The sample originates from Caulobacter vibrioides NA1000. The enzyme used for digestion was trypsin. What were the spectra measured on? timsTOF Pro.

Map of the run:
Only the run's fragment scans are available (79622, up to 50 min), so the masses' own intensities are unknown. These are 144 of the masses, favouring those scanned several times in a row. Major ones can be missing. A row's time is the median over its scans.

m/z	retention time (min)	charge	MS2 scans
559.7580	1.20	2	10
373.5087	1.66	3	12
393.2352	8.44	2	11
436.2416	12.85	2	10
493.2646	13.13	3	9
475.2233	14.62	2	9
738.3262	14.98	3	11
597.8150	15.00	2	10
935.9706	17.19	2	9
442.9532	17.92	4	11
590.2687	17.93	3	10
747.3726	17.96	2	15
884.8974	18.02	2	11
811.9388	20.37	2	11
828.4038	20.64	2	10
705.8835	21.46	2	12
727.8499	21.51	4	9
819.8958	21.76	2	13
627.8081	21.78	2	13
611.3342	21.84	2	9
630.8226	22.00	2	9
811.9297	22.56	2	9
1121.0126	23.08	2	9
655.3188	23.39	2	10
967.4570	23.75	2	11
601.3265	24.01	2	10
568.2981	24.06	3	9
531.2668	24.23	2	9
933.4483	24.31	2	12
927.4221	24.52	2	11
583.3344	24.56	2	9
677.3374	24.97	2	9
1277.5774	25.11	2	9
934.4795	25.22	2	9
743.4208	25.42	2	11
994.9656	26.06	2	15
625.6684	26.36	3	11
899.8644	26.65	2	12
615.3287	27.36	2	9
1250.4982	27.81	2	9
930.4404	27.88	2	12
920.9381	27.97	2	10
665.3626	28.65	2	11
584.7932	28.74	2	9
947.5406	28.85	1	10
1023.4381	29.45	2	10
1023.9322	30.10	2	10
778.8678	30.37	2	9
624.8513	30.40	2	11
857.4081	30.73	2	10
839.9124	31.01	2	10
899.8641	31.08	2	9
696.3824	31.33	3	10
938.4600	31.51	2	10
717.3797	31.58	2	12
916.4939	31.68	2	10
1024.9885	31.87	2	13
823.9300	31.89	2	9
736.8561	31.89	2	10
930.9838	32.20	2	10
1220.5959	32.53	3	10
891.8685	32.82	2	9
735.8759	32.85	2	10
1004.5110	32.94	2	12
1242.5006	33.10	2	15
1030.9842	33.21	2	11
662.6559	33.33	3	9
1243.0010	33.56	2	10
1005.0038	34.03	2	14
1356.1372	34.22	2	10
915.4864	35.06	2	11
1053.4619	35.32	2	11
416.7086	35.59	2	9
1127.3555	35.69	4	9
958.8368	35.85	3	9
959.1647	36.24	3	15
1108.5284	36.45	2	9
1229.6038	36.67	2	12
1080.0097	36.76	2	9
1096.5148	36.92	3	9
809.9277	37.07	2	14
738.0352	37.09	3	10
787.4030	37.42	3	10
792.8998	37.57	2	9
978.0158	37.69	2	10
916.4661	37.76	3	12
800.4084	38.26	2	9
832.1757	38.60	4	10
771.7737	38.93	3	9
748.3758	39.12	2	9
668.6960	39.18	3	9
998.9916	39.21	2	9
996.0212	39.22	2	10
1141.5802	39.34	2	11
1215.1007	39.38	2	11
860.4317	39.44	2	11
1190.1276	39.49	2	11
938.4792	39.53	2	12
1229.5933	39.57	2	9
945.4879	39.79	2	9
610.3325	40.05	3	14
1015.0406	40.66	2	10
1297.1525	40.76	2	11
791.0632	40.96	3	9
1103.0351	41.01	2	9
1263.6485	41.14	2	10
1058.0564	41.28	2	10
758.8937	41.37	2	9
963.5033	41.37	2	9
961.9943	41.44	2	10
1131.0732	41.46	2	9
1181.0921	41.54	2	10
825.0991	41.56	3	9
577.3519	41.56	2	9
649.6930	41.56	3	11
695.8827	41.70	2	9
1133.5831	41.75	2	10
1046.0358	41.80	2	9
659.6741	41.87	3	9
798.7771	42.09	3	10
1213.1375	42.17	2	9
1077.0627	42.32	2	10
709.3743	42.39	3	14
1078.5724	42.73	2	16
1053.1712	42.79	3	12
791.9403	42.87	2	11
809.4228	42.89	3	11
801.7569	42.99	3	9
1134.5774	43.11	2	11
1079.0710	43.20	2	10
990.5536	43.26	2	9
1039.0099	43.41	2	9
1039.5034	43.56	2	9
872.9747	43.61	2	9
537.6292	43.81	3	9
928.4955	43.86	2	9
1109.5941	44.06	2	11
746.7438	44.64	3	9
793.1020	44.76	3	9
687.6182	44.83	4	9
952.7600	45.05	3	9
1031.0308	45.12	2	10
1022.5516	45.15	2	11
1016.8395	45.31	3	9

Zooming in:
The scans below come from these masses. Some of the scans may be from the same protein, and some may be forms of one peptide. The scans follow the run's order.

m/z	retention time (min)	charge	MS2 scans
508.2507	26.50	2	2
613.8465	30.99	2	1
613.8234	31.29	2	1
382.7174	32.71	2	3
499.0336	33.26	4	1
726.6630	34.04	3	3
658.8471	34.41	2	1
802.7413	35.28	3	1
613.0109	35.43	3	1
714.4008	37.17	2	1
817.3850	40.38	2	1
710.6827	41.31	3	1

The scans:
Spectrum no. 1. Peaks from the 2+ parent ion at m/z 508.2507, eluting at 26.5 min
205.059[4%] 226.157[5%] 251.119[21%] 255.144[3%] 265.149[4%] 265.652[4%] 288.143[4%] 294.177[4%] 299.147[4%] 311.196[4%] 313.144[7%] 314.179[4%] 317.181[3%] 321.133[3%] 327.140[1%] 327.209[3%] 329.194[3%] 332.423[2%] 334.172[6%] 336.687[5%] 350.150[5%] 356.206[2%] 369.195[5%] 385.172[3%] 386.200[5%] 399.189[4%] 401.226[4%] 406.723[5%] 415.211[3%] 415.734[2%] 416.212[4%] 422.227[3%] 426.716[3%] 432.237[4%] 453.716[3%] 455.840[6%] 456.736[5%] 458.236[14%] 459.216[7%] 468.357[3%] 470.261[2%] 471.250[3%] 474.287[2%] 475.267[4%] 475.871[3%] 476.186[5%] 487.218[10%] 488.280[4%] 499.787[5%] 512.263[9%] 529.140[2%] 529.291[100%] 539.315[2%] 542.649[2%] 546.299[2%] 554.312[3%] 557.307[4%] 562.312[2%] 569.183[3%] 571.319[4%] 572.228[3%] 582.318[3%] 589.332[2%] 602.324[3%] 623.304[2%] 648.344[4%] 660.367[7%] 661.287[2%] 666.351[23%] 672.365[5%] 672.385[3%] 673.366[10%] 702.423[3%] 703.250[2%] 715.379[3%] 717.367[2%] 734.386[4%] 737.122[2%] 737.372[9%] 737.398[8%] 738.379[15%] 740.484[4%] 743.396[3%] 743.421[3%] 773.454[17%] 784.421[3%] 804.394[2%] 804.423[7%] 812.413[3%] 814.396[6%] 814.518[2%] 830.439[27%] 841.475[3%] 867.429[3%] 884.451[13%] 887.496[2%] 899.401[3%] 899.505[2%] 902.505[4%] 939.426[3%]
Matches:
1) MFAHPAWR (secure)
From: 3'-phosphoadenosine-5'-phosphosulfate (PAPS) 3'-phosphatase family protein (CCNA_00310, A0A0H3C399)
Fragment assignments: a2 at 251.119; y4(2+) at 265.149; b3 at 350.150; y6(2+) at 369.195; y3-NH3 at 415.211; y3 at 432.237; a4 at 459.216; b4 at 487.218; y4-NH3 at 512.263; y4 at 529.291; y5 at 666.351; y6 at 737.372; y7-NH3 at 867.429; y7 at 884.451

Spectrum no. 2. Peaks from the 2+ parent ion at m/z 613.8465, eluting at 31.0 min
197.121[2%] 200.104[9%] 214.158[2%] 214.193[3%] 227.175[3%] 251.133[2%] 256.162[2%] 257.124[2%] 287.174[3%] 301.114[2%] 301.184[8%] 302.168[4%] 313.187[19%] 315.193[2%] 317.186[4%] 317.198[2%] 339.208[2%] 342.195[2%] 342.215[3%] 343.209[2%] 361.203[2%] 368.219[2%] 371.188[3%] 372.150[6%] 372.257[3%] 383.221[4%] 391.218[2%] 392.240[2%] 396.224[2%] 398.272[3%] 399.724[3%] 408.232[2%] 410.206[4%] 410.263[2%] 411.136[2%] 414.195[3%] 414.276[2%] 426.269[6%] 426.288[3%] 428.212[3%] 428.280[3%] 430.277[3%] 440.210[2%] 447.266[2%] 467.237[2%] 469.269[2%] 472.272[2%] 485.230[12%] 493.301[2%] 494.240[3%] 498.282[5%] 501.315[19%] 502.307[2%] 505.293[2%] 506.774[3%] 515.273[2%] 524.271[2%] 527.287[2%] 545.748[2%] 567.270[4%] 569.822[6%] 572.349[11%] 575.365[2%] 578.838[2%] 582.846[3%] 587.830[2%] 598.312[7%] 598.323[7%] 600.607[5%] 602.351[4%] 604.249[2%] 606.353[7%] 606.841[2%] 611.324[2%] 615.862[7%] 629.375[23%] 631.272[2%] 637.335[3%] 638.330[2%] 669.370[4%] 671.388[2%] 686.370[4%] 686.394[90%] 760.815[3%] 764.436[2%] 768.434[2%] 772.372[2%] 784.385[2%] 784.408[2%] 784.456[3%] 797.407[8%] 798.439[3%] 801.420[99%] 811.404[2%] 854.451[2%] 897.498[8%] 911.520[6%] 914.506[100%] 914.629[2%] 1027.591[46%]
Matches:
1) AQILDGGAAIAAR (secure)
From: Tetratricopeptide repeat family protein (CCNA_00141, A0A0H3C4K3)
Fragment assignments: b2 at 200.104; int IL at 227.175; int GGAA at 257.124; int DGGA at 301.114; b3 at 313.187; y7(2+) at 315.193; y3 at 317.198; b4 at 426.269; y4 at 430.277; y5 at 501.315; y11-H2O(2+) at 505.293; b5-NH3 at 524.271; y12-NH3(2+) at 569.822; y6 at 572.349; b6 at 598.323; y7 at 629.375; b7-H2O at 637.335; y8-NH3 at 669.370; y8 at 686.394; y9-NH3 at 784.385; b9 at 797.407; y9 at 801.420; y10 at 914.506; y11 at 1027.591

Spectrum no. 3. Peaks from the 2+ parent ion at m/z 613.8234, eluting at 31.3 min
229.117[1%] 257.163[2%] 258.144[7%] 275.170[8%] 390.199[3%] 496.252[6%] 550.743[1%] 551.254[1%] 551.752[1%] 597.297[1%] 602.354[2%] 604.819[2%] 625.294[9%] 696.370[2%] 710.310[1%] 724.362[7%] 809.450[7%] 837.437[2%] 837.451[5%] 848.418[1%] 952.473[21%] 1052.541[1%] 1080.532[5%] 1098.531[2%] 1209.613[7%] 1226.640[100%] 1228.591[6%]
Matches:
1) (pyro)-QRLDEVIDQK (secure)
From: Parvulin-like PPIase (CCNA_03163, A0A0H3CAX1)
Fragment assignments: y2-H2O at 257.163; y2-NH3 at 258.144; y2 at 275.170; y3 at 390.199; b4 at 496.252; a5 at 597.297; y5 at 602.354; p-H2O(2+) at 604.819; b5 at 625.294; a6 at 696.370; b6 at 724.362; a7 at 809.450; b7 at 837.451; b8 at 952.473; a9 at 1052.541; b9 at 1080.532; p at 1226.640

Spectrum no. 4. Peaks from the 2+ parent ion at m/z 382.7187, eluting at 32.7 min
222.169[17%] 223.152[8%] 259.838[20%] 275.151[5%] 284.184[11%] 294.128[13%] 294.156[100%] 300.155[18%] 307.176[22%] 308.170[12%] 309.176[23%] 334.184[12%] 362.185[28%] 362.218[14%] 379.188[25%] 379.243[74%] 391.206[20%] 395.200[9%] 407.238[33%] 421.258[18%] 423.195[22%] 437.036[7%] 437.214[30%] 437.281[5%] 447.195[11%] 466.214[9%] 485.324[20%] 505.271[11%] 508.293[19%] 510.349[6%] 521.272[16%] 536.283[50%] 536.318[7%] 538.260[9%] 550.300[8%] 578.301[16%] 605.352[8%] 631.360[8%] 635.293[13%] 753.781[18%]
Matches:
1) VGHIELP (favoured)
From: 3'-phosphoadenosine-5'-phosphosulfate (PAPS) 3'-phosphatase family protein (CCNA_00310, A0A0H3C399), if the peptide is right
Fragment assignments: b3 at 294.156; int GHI at 308.170; a4 at 379.243; b4 at 407.238; int GHIE at 437.214; b5 at 536.283; b6-H2O at 631.360

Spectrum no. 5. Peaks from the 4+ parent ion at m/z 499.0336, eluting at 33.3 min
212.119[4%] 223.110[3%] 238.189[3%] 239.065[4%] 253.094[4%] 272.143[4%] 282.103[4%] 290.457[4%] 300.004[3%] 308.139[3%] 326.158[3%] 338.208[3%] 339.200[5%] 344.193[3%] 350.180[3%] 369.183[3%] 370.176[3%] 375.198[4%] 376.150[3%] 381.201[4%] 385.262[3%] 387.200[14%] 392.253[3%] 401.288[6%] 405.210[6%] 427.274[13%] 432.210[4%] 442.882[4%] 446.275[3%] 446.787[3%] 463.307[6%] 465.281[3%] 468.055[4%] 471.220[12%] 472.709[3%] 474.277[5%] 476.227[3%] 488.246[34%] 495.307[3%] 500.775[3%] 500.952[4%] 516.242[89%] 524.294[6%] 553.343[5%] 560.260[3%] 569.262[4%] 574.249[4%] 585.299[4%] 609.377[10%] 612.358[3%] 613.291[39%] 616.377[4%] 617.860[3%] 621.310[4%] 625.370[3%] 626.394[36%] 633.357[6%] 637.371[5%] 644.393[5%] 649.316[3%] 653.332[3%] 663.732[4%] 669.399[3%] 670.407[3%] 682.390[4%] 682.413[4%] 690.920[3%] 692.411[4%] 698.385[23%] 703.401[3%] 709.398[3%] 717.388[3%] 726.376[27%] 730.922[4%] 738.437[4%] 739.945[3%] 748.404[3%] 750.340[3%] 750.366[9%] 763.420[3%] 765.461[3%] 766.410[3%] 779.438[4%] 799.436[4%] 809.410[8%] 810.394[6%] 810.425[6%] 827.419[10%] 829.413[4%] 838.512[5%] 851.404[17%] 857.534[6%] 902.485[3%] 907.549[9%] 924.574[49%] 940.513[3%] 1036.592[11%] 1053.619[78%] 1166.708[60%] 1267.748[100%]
Matches:
1) RTEEPITLEAARPQIIR (secure)
From: Parvulin-like PPIase (CCNA_03163, A0A0H3CAX1)
Fragment assignments: b3-H2O at 369.183; b3-NH3 at 370.176; b3 at 387.200; y3 at 401.288; b7-H2O(2+) at 405.210; y7(2+) at 427.274; a4 at 488.246; int RPQI at 495.307; b4 at 516.242; a5 at 585.299; y5-NH3 at 609.377; b5 at 613.291; y11-H2O(2+) at 625.370; y5 at 626.394; y12-NH3(2+) at 682.413; y12(2+) at 690.920; a6 at 698.385; b6 at 726.376; y13-NH3(2+) at 730.922; a7 at 799.436; b7-H2O at 809.410; b7-NH3 at 810.394; b7 at 827.419; y8-NH3 at 907.549; y8 at 924.574; b8 at 940.513; y9-NH3 at 1036.592; y9 at 1053.619; y10 at 1166.708; y11 at 1267.748

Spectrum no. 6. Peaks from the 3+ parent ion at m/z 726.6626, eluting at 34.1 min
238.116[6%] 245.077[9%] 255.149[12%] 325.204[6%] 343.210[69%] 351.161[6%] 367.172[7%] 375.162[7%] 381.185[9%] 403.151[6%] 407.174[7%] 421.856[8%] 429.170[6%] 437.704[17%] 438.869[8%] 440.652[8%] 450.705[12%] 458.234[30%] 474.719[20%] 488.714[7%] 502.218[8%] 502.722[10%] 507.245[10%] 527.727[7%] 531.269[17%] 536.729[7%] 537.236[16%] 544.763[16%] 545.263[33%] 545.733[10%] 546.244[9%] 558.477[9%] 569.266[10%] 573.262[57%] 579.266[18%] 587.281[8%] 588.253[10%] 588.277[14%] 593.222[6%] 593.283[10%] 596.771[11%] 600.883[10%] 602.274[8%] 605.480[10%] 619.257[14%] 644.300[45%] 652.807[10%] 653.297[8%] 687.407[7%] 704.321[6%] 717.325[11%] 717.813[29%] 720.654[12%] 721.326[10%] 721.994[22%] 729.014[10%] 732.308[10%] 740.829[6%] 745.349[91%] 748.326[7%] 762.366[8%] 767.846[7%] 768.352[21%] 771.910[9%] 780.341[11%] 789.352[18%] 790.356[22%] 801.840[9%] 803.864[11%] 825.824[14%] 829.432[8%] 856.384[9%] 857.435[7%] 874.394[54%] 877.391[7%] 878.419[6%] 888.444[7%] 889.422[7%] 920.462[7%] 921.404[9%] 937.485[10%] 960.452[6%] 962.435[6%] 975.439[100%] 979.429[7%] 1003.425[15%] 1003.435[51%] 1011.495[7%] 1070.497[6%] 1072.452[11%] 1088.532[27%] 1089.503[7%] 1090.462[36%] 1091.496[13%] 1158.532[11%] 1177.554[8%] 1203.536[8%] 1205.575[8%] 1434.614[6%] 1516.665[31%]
Matches:
1) AERPDYGWLSEETADDPAR (secure)
From: 3'-phosphoadenosine-5'-phosphosulfate (PAPS) 3'-phosphatase family protein (CCNA_00310, A0A0H3C399)
Fragment assignments: y3 at 343.210; int YGW at 407.174; y8(2+) at 437.704; y4 at 458.234; y9(2+) at 502.218; y10-H2O(2+) at 536.729; b9(2+) at 544.763; y10(2+) at 545.733; b5 at 569.266; y5 at 573.262; b10-H2O(2+) at 579.266; b10(2+) at 588.277; y11-H2O(2+) at 593.283; y11(2+) at 602.274; int PDYGW at 619.257; y6 at 644.300; b11(2+) at 652.807; b12(2+) at 717.325; p-H2O(3+) at 720.654; y7 at 745.349; b13(2+) at 767.846; b7 at 789.352; y8-H2O at 856.384; y8 at 874.394; b8 at 975.439; y9 at 1003.435; b9-H2O at 1070.497; y10-H2O at 1072.452; b9 at 1088.532; y10 at 1090.462; b10-NH3 at 1158.532; y11 at 1203.536; b13-H2O at 1516.665

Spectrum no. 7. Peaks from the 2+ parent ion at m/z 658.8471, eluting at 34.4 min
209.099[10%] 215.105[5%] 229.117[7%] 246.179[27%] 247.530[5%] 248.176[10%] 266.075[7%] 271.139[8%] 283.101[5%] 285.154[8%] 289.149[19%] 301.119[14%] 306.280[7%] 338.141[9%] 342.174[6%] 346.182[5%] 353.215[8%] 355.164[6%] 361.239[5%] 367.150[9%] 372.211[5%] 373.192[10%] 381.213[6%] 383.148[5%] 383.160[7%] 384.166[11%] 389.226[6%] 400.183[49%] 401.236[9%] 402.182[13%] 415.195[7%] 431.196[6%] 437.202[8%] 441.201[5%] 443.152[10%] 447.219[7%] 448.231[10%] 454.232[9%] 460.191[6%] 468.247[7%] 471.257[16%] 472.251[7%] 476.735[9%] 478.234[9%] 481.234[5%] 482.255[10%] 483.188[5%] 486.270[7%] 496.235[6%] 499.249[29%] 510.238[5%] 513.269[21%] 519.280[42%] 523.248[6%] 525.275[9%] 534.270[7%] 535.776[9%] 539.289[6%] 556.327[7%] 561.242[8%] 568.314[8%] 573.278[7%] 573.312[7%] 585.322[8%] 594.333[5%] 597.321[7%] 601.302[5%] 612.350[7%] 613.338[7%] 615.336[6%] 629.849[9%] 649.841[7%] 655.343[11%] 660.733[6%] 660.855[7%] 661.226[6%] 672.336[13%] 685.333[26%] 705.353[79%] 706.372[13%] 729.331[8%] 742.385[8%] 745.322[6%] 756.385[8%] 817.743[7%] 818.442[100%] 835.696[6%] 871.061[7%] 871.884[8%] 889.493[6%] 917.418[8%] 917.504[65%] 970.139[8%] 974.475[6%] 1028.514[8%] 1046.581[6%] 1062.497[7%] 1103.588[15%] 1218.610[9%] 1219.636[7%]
Matches:
1) VN(deam)GQVIWASDVK (probable)
From: Parvulin-like PPIase (CCNA_03163, A0A0H3CAX1)
Fragment assignments: b2 at 215.105; y2 at 246.179; int GQV at 285.154; b4-NH3 at 383.160; b4 at 400.183; a5 at 471.257; b5-H2O at 481.234; b5 at 499.249; y5 at 519.280; b6-H2O at 594.333; p-H2O(2+) at 649.841; y6 at 705.353; y7 at 818.442; y8 at 917.504

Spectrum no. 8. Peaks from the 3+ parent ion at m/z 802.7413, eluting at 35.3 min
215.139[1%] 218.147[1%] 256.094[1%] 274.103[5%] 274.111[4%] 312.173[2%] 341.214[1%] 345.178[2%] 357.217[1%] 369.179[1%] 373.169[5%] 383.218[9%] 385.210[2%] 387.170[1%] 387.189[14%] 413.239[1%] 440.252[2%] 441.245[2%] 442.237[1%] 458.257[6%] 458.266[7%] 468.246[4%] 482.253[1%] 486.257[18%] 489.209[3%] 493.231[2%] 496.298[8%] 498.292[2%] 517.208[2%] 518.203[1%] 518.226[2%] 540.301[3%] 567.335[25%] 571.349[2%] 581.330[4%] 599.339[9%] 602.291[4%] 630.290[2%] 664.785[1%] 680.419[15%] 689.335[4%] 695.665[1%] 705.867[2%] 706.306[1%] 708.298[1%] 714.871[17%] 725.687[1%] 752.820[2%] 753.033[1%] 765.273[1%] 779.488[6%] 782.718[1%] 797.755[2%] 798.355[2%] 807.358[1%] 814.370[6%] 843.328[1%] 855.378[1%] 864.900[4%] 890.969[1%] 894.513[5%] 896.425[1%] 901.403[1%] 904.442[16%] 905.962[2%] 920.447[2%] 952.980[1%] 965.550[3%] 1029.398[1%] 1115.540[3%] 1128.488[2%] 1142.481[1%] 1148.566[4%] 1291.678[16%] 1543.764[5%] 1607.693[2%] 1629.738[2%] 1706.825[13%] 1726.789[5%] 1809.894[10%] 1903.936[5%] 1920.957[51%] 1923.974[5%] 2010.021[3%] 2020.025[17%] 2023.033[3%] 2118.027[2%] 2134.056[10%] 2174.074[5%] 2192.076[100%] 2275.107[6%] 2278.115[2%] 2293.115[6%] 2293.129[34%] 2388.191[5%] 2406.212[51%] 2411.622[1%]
Matches:
1) LTGDVITYDHPDNADVIAIAHR (secure)
From: Tetratricopeptide repeat family protein (CCNA_00141, A0A0H3C4K3)
Fragment assignments: b2 at 215.139; int TGD-H2O at 256.094; int TGD at 274.103; y2 at 312.173; b4-H2O at 369.179; int TGDV at 373.169; y3 at 383.218; int GDVI at 385.210; b4 at 387.189; b5-H2O at 468.246; b5 at 486.257; int ITYD at 493.231; y4 at 496.298; int TYDH at 517.208; y10(2+) at 540.301; y5 at 567.335; a6 at 571.349; b6-H2O at 581.330; b6 at 599.339; y6 at 680.419; y13-H2O(2+) at 705.867; y13(2+) at 714.871; y7 at 779.488; b15(2+) at 814.370; b16-NH3(2+) at 855.378; y8 at 894.513; y16(2+) at 904.442; b17(2+) at 920.447; y9 at 965.550; b10 at 1115.540; y12 at 1291.678; y14 at 1543.764; y15 at 1706.825; b16 at 1726.789; y17-NH3 at 1903.936; y17 at 1920.957; y18 at 2020.025; y19-NH3 at 2118.027; y20-H2O at 2174.074; y20 at 2192.076; y21-H2O at 2275.107; y21 at 2293.115; p at 2406.212

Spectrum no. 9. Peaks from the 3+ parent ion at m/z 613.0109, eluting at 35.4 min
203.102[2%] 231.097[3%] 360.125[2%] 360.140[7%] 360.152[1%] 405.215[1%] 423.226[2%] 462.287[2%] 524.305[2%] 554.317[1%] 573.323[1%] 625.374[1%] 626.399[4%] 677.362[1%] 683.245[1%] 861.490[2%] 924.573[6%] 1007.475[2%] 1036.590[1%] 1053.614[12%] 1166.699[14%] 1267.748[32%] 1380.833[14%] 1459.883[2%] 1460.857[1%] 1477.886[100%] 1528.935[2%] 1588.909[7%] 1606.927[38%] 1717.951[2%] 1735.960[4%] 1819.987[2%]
Against scan 5, this peptide measures about 156.09 Da lighter. Recurring here: scan 5's y5, y8, y9, y10 and y11. Shifted by that mass: scan 5's b4 to 360.140 (b3 here).
Matches:
1) TEEPITLEAARPQIIR (secure)
From: Parvulin-like PPIase (CCNA_03163, A0A0H3CAX1)
Fragment assignments: a2 at 203.102; b2 at 231.097; b3 at 360.140; int PITLE at 554.317; y11-H2O(2+) at 625.374; y5 at 626.399; y8 at 924.573; y9-NH3 at 1036.590; y9 at 1053.614; y10 at 1166.699; y11 at 1267.748; y12 at 1380.833; y13-H2O at 1459.883; y13-NH3 at 1460.857; y13 at 1477.886; y14-H2O at 1588.909; y14 at 1606.927; y15-H2O at 1717.951; y15 at 1735.960

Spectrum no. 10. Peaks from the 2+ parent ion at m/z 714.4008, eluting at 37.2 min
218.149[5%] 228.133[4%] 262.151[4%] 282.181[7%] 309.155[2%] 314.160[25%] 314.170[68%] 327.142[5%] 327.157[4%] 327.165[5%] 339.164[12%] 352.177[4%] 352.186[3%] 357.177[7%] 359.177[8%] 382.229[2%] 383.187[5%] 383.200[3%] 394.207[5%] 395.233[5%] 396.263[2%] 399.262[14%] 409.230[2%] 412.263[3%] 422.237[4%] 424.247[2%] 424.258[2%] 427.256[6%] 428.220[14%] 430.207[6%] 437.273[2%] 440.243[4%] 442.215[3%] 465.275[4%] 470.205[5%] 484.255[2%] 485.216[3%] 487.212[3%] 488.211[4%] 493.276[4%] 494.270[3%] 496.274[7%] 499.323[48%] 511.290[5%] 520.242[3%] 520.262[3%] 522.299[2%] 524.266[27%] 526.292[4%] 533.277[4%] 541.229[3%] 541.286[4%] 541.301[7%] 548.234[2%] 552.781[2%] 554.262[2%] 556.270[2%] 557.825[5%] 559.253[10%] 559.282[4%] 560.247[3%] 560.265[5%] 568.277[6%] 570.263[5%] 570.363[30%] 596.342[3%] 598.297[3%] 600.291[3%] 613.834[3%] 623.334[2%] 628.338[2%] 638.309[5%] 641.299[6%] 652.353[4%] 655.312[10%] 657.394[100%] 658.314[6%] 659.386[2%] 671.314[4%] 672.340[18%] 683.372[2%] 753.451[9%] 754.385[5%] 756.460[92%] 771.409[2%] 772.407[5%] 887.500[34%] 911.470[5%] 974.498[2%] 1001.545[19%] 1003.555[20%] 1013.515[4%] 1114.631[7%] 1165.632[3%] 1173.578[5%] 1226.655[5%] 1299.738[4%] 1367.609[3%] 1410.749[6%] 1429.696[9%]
Matches: unassigned

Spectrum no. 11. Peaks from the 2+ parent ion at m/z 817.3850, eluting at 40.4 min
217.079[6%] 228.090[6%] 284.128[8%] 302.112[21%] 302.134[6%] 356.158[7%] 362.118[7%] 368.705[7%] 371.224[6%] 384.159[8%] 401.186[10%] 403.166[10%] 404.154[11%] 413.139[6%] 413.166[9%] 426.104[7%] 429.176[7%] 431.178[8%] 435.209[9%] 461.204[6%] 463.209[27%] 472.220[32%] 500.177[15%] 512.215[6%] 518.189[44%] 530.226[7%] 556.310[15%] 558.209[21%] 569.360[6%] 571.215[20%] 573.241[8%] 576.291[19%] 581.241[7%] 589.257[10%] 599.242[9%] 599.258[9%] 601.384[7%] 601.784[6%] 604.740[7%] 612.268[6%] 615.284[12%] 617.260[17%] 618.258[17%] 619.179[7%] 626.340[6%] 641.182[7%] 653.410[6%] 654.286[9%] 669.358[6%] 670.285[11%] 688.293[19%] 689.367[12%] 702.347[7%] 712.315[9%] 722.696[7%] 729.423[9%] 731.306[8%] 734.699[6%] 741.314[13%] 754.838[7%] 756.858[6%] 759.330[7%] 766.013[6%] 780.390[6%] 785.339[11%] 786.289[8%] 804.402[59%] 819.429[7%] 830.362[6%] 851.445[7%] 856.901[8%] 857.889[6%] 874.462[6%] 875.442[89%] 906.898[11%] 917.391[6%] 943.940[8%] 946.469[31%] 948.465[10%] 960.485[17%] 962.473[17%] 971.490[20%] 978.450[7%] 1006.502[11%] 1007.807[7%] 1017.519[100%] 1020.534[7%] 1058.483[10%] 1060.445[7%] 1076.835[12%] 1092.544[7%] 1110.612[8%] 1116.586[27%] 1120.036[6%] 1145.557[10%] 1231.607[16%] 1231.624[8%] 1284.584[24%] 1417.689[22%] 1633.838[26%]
Matches:
1) SEWDVAAADLIC(cam)QR (secure)
From: 3'-phosphoadenosine-5'-phosphosulfate (PAPS) 3'-phosphatase family protein (CCNA_00310, A0A0H3C399)
Fragment assignments: b2 at 217.079; int WD at 302.112; b3 at 403.166; y3 at 463.209; int WDVA at 472.220; b4-H2O at 500.177; b4 at 518.189; int EWDV at 530.226; y4 at 576.291; b5-H2O at 599.242; b5 at 617.260; b6-H2O at 670.285; b6 at 688.293; y5 at 689.367; b7-H2O at 741.314; b7 at 759.330; y6 at 804.402; b8 at 830.362; y7 at 875.442; y8 at 946.469; y9 at 1017.519; b10 at 1058.483; y10 at 1116.586; y11 at 1231.607; y12 at 1417.689

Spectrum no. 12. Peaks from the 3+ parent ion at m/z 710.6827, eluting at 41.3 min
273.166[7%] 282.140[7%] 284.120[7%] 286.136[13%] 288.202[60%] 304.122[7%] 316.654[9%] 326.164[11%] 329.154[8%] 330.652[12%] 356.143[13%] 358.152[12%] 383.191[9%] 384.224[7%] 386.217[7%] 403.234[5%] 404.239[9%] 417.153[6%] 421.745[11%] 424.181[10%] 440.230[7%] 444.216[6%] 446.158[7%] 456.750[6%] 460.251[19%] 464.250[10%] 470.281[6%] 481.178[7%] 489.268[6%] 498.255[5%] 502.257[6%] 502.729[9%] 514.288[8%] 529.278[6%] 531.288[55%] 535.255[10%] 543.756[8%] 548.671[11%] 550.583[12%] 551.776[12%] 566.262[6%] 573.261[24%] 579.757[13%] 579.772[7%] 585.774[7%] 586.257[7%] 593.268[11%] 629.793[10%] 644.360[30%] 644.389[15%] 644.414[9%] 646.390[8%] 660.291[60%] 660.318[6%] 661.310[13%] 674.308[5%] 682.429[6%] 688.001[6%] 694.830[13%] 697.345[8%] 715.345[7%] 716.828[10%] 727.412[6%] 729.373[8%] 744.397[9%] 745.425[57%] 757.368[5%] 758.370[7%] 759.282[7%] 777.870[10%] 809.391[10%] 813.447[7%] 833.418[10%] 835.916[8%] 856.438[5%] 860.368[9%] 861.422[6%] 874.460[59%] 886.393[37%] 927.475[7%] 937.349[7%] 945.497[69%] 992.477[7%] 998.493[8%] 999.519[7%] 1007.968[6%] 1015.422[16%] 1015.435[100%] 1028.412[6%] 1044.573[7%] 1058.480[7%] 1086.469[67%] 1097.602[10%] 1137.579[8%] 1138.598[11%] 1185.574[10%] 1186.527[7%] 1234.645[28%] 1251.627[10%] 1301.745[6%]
Matches:
1) RAESESPEEAVAETLAGDLR (secure)
From: Tetratricopeptide repeat family protein (CCNA_00141, A0A0H3C4K3)
Fragment assignments: y2 at 288.202; b6(2+) at 330.652; int PEE at 356.143; y3 at 403.234; b4 at 444.216; y4 at 460.251; y9-H2O(2+) at 464.250; y5 at 531.288; b5 at 573.261; b11(2+) at 593.268; y6 at 644.360; b6 at 660.291; y7-H2O at 727.412; y7 at 745.425; y8-H2O at 856.438; y8 at 874.460; b8 at 886.393; y9-H2O at 927.475; y9 at 945.497; b9 at 1015.435; y10 at 1044.573; a10 at 1058.480; b10 at 1086.469; y11-H2O at 1097.602

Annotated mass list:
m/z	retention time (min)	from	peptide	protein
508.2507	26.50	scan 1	MFAHPAWR	3'-phosphoadenosine-5'-phosphosulfate (PAPS) 3'-phosphatase family protein (A0A0H3C399)
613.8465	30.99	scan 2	AQILDGGAAIAAR	Tetratricopeptide repeat family protein (A0A0H3C4K3)
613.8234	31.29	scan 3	(pyro)-QRLDEVIDQK	Parvulin-like PPIase (A0A0H3CAX1)
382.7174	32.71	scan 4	VGHIELP (uncertain)	3'-phosphoadenosine-5'-phosphosulfate (PAPS) 3'-phosphatase family protein (A0A0H3C399), if the peptide is right
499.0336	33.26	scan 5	RTEEPITLEAARPQIIR	Parvulin-like PPIase (A0A0H3CAX1)
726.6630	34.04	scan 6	AERPDYGWLSEETADDPAR	3'-phosphoadenosine-5'-phosphosulfate (PAPS) 3'-phosphatase family protein (A0A0H3C399)
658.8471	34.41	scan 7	VN(deam)GQVIWASDVK	Parvulin-like PPIase (A0A0H3CAX1)
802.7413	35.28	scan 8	LTGDVITYDHPDNADVIAIAHR	Tetratricopeptide repeat family protein (A0A0H3C4K3)
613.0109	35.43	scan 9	TEEPITLEAARPQIIR	Parvulin-like PPIase (A0A0H3CAX1)
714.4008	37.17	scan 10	unknown	-
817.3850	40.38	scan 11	SEWDVAAADLIC(cam)QR	3'-phosphoadenosine-5'-phosphosulfate (PAPS) 3'-phosphatase family protein (A0A0H3C399)
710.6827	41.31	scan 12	RAESESPEEAVAETLAGDLR	Tetratricopeptide repeat family protein (A0A0H3C4K3)

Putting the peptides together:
- Scans 1, 6 and 11: 3 peptides of 3'-phosphoadenosine-5'-phosphosulfate (PAPS) 3'-phosphatase family protein (CCNA_00310, A0A0H3C399). These scans cover residues 54-72, 157-164 and 200-213 of its 259 residues. Scan 4 may belong here too.
- Scans 2, 8 and 12: 3 peptides of Tetratricopeptide repeat family protein (CCNA_00141, A0A0H3C4K3). These scans cover residues 57-98 and 248-260 of its 271 residues.
- Scans 3, 5, 7 and 9: 4 peptides of Parvulin-like PPIase (CCNA_03163, A0A0H3CAX1). These scans cover residues 45-56, 80-89 and 242-258 of its 323 residues.